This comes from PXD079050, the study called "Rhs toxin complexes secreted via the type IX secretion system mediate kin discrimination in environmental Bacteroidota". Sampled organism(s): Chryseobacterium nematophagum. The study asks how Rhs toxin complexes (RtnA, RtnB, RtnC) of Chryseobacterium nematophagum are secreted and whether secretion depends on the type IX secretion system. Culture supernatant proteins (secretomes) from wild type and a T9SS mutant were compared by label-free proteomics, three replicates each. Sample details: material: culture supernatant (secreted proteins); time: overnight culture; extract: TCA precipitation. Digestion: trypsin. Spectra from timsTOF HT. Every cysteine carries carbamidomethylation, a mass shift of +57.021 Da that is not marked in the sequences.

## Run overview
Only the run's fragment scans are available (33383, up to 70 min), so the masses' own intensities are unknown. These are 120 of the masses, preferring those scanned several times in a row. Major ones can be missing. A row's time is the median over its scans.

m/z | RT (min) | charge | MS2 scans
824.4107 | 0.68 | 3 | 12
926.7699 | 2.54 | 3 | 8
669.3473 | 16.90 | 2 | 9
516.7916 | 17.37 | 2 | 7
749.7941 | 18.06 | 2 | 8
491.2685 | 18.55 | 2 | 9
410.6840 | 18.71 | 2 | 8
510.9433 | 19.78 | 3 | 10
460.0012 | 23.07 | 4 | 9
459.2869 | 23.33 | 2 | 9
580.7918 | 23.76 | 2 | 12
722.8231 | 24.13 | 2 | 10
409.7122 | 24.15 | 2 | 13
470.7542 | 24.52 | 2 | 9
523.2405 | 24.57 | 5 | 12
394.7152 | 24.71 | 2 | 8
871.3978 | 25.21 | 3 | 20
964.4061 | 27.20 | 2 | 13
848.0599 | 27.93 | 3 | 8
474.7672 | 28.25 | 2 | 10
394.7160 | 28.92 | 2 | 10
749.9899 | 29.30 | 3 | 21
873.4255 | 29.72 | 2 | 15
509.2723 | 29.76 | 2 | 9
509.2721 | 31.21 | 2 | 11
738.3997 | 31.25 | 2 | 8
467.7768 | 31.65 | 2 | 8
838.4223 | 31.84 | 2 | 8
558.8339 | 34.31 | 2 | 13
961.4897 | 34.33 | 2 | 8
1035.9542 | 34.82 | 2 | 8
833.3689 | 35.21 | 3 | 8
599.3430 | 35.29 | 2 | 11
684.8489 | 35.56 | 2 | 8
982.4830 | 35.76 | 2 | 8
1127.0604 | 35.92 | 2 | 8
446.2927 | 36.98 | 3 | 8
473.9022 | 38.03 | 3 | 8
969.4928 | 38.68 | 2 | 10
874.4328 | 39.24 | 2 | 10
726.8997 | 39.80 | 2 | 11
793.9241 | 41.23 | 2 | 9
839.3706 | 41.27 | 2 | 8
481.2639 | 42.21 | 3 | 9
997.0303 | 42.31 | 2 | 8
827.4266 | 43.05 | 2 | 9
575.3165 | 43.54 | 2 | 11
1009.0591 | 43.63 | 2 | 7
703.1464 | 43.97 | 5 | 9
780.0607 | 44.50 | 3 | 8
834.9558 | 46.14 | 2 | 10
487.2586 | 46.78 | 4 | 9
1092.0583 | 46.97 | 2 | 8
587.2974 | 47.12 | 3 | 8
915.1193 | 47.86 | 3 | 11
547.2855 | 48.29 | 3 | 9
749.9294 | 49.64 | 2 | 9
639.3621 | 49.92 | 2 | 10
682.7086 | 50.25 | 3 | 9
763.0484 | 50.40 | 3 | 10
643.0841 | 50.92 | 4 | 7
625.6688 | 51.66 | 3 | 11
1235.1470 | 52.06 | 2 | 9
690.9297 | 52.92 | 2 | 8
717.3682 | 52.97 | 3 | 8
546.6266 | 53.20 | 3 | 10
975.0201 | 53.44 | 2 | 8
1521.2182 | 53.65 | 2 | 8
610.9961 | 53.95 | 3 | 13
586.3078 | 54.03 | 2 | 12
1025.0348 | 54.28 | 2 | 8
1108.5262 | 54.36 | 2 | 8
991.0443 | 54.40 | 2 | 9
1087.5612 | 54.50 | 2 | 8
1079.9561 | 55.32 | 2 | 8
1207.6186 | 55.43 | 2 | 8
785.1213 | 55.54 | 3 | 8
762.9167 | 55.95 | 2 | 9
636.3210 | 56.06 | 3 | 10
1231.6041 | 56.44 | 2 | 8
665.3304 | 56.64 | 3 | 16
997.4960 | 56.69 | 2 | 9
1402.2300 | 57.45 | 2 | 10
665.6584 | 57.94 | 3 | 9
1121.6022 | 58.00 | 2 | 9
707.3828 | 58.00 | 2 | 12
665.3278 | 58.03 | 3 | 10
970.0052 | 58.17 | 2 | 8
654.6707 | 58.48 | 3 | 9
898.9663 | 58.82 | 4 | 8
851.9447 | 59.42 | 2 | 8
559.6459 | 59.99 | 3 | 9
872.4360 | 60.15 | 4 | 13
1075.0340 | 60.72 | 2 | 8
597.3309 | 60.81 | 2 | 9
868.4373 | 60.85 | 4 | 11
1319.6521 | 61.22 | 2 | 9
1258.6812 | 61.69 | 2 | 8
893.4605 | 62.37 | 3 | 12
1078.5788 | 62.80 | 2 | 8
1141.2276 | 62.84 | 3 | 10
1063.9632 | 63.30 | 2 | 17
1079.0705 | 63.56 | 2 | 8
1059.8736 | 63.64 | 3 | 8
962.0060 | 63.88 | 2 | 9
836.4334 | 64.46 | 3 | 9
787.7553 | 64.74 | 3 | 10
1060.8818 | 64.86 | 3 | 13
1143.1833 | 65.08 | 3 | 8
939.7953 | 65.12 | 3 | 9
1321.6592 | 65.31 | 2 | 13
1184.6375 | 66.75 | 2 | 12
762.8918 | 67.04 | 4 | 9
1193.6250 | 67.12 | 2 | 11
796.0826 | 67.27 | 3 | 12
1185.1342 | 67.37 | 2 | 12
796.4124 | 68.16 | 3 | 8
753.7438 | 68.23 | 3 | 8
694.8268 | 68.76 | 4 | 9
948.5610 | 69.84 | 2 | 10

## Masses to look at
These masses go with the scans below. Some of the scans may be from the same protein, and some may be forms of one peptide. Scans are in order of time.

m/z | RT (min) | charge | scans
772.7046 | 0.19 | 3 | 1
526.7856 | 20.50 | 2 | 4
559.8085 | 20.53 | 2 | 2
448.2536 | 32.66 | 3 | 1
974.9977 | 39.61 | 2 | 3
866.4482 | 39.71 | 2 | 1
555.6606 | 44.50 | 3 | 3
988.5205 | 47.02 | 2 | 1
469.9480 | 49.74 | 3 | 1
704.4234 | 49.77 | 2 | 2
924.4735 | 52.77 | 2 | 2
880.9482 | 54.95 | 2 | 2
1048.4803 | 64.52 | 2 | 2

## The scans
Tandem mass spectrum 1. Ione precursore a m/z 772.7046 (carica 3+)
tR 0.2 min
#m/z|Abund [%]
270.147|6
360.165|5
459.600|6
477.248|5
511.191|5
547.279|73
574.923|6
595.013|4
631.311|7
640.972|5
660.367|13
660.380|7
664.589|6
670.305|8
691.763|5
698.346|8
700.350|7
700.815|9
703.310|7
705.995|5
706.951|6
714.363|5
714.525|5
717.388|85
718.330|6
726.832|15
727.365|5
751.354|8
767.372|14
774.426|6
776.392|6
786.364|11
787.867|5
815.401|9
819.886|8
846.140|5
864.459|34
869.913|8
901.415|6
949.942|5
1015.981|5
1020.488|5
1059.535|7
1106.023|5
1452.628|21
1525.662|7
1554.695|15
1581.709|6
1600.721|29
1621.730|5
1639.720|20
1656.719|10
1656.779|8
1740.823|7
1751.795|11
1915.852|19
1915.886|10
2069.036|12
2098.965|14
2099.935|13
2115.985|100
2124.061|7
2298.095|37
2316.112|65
Shortlist:
* SLSINYHGFFDGNFGIAEATR: 90%
Source protein: Glycosyltransferase family 1 protein (D1631_17840, A0A3M7TJA3)
Annotation: y5 547.279 | y6 660.367 | y7 717.388 | y8 864.459 | y14(2+) 751.354 | y15(2+) 819.886 | y16(2+) 901.415 | y17 1915.886 | y19 2115.985 | y19(3+) 705.995 | b7 815.401 | b13 1452.628 | b13(2+) 726.832 | b15 1656.719 | y7-17 700.350 | y15-17 1621.730 | y17-17(2+) 949.942 | y19-17 2098.965 | y20-18(2+) 1106.023 | b3-18 270.147 | b13-17(2+) 718.330 | b14-18 1581.709 | b15-17 1639.720 | b16-18 1751.795 | precursor 2316.112

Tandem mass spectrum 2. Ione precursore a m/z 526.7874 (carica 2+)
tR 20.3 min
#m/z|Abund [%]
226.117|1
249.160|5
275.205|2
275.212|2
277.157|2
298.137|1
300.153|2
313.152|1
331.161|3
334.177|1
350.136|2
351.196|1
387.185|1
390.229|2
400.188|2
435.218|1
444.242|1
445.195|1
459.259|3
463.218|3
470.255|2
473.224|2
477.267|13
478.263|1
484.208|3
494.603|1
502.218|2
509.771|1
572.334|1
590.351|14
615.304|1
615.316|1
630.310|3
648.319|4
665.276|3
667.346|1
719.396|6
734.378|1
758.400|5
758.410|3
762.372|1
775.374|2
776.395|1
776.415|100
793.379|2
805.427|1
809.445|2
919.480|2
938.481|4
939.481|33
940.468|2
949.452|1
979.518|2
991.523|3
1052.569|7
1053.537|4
Shortlist:
* LYGEISDKK: 99%
Source protein: Uncharacterized protein (D1632_02915, A0A3M7LFV0)
Annotation: y2 275.205 | y3 390.229 | y4 477.267 | y5 590.351 | y6 719.396 | y7 776.415 | y8 939.481 | b2 277.157 | b3 334.177 | b4 463.218 | y4-18 459.259 | y5-18 572.334 | y6-18(2+) 351.196 | y7-18 758.400 | a2 249.160 | precursor 1052.569 | internal GEI 300.153 | internal SDK-18 313.152 | internal SDK 331.161 | internal YGE 350.136 | internal GEIS 387.185 | internal EISD 445.195

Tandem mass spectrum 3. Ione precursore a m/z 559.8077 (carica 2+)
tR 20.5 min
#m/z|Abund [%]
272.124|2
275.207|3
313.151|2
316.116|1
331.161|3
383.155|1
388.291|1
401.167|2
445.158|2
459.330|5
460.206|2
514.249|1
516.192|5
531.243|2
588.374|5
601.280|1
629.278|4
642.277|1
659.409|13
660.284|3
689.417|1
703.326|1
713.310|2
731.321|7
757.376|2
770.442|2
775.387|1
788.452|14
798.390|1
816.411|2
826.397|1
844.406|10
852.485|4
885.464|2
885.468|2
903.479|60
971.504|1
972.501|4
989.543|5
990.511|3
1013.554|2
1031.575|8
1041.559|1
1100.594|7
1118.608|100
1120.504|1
Shortlist:
* SKDAQ[Deamidated]KALEK: 75%
* SKDQ[Deamidated]AKALEK: 25%
Source protein: Glycosyltransferase family 1 protein (D1631_17840, A0A3M7TJA3), if the peptide is right
Annotation (first sequence): y5 588.374 | y7 788.452 | y8 903.479 | y9 1031.575 | b3 331.161 | b5 531.243 | b9 972.501 | y7-18 770.442 | y8-18 885.468 | y9-18 1013.554 | b3-18 313.151 | precursor 1118.608 | internal DAQ[Deamidated] 316.116

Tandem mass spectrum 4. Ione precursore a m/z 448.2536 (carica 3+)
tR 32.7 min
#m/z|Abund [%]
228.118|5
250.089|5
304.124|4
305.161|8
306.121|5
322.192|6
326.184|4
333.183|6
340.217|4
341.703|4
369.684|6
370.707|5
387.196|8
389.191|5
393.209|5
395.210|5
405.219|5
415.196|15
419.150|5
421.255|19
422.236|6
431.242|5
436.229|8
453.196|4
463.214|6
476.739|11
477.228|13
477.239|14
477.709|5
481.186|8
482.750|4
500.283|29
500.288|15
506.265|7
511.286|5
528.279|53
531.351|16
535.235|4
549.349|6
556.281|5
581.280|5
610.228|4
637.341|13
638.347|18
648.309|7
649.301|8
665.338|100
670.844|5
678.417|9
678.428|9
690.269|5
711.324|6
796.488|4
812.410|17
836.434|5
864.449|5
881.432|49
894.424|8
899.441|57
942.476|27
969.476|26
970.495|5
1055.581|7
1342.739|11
Shortlist:
* EREIHFSAILK: 95%
Source protein: Uncharacterized protein (D1632_02915, A0A3M7LFV0)
Annotation: y5 531.351 | y6 678.417 | b3 415.196 | b4 528.279 | b5 665.338 | b6 812.410 | b7 899.441 | b5-17 648.309 | b7-18 881.432 | b8-18(2+) 476.739 | b8-17(2+) 477.228 | a3 387.196 | a4 500.283 | a5 637.341

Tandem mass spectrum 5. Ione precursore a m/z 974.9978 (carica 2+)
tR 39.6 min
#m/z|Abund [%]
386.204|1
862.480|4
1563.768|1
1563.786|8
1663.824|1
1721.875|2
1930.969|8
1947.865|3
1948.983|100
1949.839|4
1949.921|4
Shortlist:
* LNGTPNEFVDSRPFLDK: 60%
* another sequence or form: 40%
Source protein: DUF5683 domain-containing protein (D1632_14625, A0A3M7LBA7), if the peptide is right
Annotation: y7 862.480 | y13 1563.786 | y15 1721.875 | b4 386.204 | precursor 1948.983

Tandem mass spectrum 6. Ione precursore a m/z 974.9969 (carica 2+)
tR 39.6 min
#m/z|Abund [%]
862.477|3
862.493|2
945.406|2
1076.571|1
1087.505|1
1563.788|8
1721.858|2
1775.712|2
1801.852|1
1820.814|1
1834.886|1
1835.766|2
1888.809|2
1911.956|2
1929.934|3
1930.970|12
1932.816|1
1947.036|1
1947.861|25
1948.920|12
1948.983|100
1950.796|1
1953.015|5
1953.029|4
Shortlist:
* LNGTPNEFVDSRPFLDK: 90%
Source protein: DUF5683 domain-containing protein (D1632_14625, A0A3M7LBA7)
Annotation: y7 862.477 | y9 1076.571 | y13 1563.788 | y15 1721.858 | b10 1087.505 | precursor 1948.983

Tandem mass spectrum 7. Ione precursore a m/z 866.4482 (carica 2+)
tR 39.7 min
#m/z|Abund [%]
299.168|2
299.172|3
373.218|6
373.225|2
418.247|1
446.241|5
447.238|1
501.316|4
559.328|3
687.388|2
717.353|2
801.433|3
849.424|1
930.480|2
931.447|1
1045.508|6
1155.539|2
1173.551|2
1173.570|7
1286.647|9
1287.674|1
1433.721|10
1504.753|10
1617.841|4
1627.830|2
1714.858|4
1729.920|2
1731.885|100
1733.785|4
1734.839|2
Shortlist:
* NLAFIQDENWKPTR: 99%
Source protein: Uncharacterized protein (D1632_02915, A0A3M7LFV0)
Annotation: y3 373.218 | y4 501.316 | y6 801.433 | y7 930.480 | y9 1173.570 | y10 1286.647 | y11 1433.721 | y11(2+) 717.353 | y12 1504.753 | y13 1617.841 | b3 299.172 | b4 446.241 | b5 559.328 | b6 687.388 | b8 931.447 | b9 1045.508 | y9-18 1155.539 | a4 418.247 | precursor 1731.885

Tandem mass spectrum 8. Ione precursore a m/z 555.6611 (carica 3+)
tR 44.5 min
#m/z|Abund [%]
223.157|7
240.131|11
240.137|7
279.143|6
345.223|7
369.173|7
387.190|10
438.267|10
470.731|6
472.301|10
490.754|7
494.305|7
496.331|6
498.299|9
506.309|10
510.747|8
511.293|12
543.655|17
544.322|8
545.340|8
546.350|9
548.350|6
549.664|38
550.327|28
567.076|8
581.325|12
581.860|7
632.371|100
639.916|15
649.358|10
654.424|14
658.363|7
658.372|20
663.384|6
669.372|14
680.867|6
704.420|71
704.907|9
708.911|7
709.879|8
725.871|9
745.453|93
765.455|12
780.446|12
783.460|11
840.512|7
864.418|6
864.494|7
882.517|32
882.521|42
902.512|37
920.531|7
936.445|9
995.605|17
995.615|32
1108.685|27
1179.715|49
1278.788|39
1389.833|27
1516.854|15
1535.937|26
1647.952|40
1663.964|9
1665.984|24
Shortlist:
* EKEVALIHLSSLIGR: 99%
Source protein: Uncharacterized protein (D1632_02915, A0A3M7LFV0)
Annotation: y3 345.223 | y5 545.340 | y6 632.371 | y7 745.453 | y8 882.517 | y9 995.605 | y9(2+) 498.299 | y10 1108.685 | y11 1179.715 | y12 1278.788 | y13(2+) 704.420 | y14 1535.937 | b3 387.190 | b7 783.460 | b8 920.531 | y8-18 864.494 | y11-17(2+) 581.860 | y13-18 1389.833 | b2-18 240.137 | b3-18 369.173 | b7-18 765.455 | b8-18 902.512 | b13-17(2+) 708.911 | precursor-18(3+) 549.664

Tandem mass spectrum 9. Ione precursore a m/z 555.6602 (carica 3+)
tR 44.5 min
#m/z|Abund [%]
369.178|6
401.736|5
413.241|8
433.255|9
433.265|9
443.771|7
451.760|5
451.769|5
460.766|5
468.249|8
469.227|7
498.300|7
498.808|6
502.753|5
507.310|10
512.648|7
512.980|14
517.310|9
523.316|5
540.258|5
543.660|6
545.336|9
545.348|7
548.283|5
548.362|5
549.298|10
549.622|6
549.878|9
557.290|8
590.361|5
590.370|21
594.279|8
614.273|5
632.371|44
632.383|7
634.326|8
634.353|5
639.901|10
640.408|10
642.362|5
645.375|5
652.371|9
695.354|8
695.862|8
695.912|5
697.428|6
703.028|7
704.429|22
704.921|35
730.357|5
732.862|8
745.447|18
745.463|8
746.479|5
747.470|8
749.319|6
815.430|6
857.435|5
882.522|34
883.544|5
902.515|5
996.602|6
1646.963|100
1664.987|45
The same precursor as scan 8 and at about the same time. The peaks in common include scan 8's y5, y6, y7, y8, y9(2+) and y13(2+).
Shortlist:
* EKEVALIHLSSLIGR: 99%
Source protein: Uncharacterized protein (D1632_02915, A0A3M7LFV0)
Annotation: y5 545.336 | y6 632.371 | y7 745.463 | y8 882.522 | y9(2+) 498.300 | y11(2+) 590.361 | y12(2+) 639.901 | y13(2+) 704.429 | y14(3+) 512.648 | b5 557.290 | b8(2+) 460.766 | b9(2+) 517.310 | y8-17(2+) 433.255 | y13-17(2+) 695.912 | b3-18 369.178 | b4-18 468.249 | b4-17 469.227 | b5-17 540.258 | b6-18 652.371 | b8-18 902.515 | b8-18(2+) 451.760 | precursor 1664.987 | internal EVAL 413.241 | y12(2+) iso1 640.408

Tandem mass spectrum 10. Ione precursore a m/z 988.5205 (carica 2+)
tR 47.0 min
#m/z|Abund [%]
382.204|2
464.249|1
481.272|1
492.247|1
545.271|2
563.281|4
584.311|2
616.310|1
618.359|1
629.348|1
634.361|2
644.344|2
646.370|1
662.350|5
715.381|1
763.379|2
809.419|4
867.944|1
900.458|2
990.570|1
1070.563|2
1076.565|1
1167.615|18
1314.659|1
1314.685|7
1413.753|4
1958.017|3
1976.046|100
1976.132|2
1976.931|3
Shortlist:
* AGLYSAVFPGLGQYYNKK: 90%
Source protein: DUF5683 domain-containing protein (D1632_14625, A0A3M7LBA7)
Annotation: y5 715.381 | y7 900.458 | y9 1070.563 | y10 1167.615 | y10(2+) 584.311 | y11 1314.685 | y12 1413.753 | y15(2+) 867.944 | b5 492.247 | b6 563.281 | b7 662.350 | b8 809.419 | b6-18 545.271 | b7-18 644.344 | a5 464.249 | internal PGLGQY 616.310

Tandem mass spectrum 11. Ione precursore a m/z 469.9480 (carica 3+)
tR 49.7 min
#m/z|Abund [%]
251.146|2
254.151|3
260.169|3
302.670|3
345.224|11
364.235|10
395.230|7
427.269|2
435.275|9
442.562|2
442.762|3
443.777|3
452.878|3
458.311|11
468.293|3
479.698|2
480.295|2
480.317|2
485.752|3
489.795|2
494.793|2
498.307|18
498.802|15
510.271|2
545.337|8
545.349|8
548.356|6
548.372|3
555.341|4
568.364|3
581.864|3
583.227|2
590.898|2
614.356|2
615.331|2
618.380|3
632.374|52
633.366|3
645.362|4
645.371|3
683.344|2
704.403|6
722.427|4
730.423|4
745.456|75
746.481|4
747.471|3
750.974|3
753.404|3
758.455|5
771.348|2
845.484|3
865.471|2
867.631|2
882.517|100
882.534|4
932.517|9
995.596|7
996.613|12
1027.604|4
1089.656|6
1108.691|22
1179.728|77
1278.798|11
Against scan 9, the neutral mass is about 257.14 Da lighter. Recurring here: scan 9's y5, y6, y7, y8 and y9(2+).
Shortlist:
* EVALIHLSSLIGR: 99%
Source protein: Uncharacterized protein (D1632_02915, A0A3M7LFV0)
Annotation: y3 345.224 | y4 458.311 | y5 545.337 | y6 632.374 | y7 745.456 | y8 882.517 | y9 995.596 | y9(2+) 498.307 | y10 1108.691 | y11 1179.728 | y12 1278.798 | y6-18 614.356 | y9-17(2+) 489.795 | b4-18 395.230 | b6-18 645.371 | b7-18 758.455 | b8-18 845.484 | b9-18 932.517 | internal LIH 364.235 | internal ALIH 435.275

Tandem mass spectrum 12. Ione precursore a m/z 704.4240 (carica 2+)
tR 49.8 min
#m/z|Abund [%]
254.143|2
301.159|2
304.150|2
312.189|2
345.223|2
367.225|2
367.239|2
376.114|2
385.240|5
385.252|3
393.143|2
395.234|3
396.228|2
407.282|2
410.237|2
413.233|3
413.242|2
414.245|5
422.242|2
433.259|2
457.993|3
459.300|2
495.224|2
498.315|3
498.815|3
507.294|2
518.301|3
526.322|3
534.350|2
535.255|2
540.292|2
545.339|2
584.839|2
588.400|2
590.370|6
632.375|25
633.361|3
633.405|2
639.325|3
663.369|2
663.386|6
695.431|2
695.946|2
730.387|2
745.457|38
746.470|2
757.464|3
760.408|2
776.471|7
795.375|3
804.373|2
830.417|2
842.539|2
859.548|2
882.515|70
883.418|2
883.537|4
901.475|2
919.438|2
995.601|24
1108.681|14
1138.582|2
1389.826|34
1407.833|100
The same neutral mass as scan 11, at another charge and at about the same time. Shared peaks include that scan's y3, y5, y6, y7, y8, y9 and y10.
Shortlist:
* EVALIHLSSLIGR: 99%
Source protein: Uncharacterized protein (D1632_02915, A0A3M7LFV0)
Annotation: y3 345.223 | y5 545.339 | y6 632.375 | y7 745.457 | y8 882.515 | y9 995.601 | y10 1108.681 | y11(2+) 590.370 | b4 413.242 | b5 526.322 | b6 663.386 | b7 776.471 | b4-18 395.234 | precursor 1407.833

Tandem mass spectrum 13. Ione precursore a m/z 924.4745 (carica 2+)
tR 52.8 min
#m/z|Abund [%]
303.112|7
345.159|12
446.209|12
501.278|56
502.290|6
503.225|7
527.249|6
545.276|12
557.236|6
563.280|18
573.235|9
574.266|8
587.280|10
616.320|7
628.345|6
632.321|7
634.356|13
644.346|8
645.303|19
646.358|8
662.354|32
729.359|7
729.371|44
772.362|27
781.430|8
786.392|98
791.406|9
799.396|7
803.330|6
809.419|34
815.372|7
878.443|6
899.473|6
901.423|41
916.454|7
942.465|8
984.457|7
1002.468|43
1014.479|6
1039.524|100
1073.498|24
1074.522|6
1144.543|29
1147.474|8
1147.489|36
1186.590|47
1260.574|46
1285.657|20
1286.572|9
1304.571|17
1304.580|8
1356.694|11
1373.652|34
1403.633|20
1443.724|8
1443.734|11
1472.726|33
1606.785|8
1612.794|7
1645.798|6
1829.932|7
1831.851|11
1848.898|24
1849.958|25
Compared with scan 10, this peptide measures about 128.09 Da lighter. Shared peaks include that scan's b6, b7 and b8. Moved by the same mass: that scan's y5 to 587.280 (y4 here), y7 to 772.362 (y6 here), y9 to 942.465 (y8 here), y10 to 1039.524 (y9 here), y11 to 1186.590 (y10 here).
Shortlist:
* AGLYSAVFPGLGQYYNK: 99%
Source protein: DUF5683 domain-containing protein (D1632_14625, A0A3M7LBA7)
Annotation: y4 587.280 | y6 772.362 | y8 942.465 | y9 1039.524 | y10 1186.590 | y11 1285.657 | y12 1356.694 | y13 1443.724 | y14 1606.785 | b6 563.280 | b7 662.354 | b8 809.419 | b6-18 545.276 | b7-18 644.346 | b8-18 791.406 | a7 634.356

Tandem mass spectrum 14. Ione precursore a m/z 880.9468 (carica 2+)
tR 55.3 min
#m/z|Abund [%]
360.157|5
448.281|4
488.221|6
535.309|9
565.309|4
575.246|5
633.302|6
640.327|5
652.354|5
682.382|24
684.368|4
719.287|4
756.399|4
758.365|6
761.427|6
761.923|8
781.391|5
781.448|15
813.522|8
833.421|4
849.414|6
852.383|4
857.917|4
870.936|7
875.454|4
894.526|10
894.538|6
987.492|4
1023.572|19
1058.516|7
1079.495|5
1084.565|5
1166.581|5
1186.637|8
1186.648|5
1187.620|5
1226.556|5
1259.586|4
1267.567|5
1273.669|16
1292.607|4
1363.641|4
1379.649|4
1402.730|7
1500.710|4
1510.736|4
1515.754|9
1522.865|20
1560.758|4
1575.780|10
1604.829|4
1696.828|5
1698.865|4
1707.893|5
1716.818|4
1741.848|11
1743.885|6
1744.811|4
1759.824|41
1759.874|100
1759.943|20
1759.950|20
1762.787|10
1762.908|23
Shortlist:
* MIDQSYELVFSSLTK: 99%
Source protein: MmcQ/YjbR family DNA-binding protein (D1632_11620, A0A3M7L9Q9)
Annotation: y4 448.281 | y5 535.309 | y6 682.382 | y7 781.448 | y8 894.526 | y9 1023.572 | y10 1186.637 | y11 1273.669 | b3 360.157 | b4 488.221 | b5 575.246 | b9 1079.495 | b10 1226.556

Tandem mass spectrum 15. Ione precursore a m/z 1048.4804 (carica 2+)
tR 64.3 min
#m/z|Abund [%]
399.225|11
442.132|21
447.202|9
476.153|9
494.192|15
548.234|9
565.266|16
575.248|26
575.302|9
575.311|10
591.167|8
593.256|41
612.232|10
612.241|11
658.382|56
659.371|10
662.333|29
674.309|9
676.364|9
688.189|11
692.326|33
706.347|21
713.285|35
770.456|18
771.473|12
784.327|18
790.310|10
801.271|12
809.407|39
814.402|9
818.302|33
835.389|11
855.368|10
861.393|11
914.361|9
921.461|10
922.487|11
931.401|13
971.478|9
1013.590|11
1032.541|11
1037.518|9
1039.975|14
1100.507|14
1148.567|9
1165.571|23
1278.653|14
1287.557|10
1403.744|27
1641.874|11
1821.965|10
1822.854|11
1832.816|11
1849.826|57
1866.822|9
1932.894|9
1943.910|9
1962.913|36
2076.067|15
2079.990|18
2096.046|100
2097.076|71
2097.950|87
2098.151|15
Shortlist:
* ACEDDNLIQDLFSKAELD: 99%
Source protein: Immunity protein 51 (D1631_14970, A0A3M7L7Z2)
Annotation: y4 447.202 | y5 575.302 | y6 662.333 | y7 809.407 | y8 922.487 | y9 1037.518 | y10 1165.571 | y11 1278.653 | b4 476.153 | b5 591.167 | b7 818.302 | b8 931.401 | b11 1287.557 | b16 1849.826 | b17 1962.913 | y10-17 1148.567 | b6-17 688.189 | b7-17 801.271 | b8-17 914.361 | b16-17 1832.816 | precursor-17(2+) 1039.975

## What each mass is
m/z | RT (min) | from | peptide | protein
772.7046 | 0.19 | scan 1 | SLSINYHGFFDGNFGIAEATR | Glycosyltransferase family 1 protein (A0A3M7TJA3)
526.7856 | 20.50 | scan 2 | LYGEISDKK | Uncharacterized protein (A0A3M7LFV0)
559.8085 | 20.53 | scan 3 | SKDAQ[Deamidated]KALEK (uncertain) | Glycosyltransferase family 1 protein (A0A3M7TJA3), if the peptide is right
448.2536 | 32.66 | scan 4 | EREIHFSAILK | Uncharacterized protein (A0A3M7LFV0)
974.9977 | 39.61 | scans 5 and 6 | LNGTPNEFVDSRPFLDK | DUF5683 domain-containing protein (A0A3M7LBA7)
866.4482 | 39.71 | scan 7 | NLAFIQDENWKPTR | Uncharacterized protein (A0A3M7LFV0)
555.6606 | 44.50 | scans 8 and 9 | EKEVALIHLSSLIGR | Uncharacterized protein (A0A3M7LFV0)
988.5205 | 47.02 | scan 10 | AGLYSAVFPGLGQYYNKK | DUF5683 domain-containing protein (A0A3M7LBA7)
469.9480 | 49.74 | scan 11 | EVALIHLSSLIGR | Uncharacterized protein (A0A3M7LFV0)
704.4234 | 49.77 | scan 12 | EVALIHLSSLIGR | Uncharacterized protein (A0A3M7LFV0)
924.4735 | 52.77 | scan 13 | AGLYSAVFPGLGQYYNK | DUF5683 domain-containing protein (A0A3M7LBA7)
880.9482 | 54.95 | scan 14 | MIDQSYELVFSSLTK | MmcQ/YjbR family DNA-binding protein (A0A3M7L9Q9)
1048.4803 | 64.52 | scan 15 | ACEDDNLIQDLFSKAELD | Immunity protein 51 (A0A3M7L7Z2)

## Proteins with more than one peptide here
- Scans 2, 4, 7, 8, 9, 11 and 12: 5 peptides of Uncharacterized protein (D1632_02915, A0A3M7LFV0). These scans cover residues 145-158, 177-191, 232-242 and 304-312 of its 563 residues.
- Scans 6, 10 and 13: 3 peptides of DUF5683 domain-containing protein (D1632_14625, A0A3M7LBA7). These scans cover residues 70-87 and 123-139 of its 212 residues. Scan 5 may belong here too.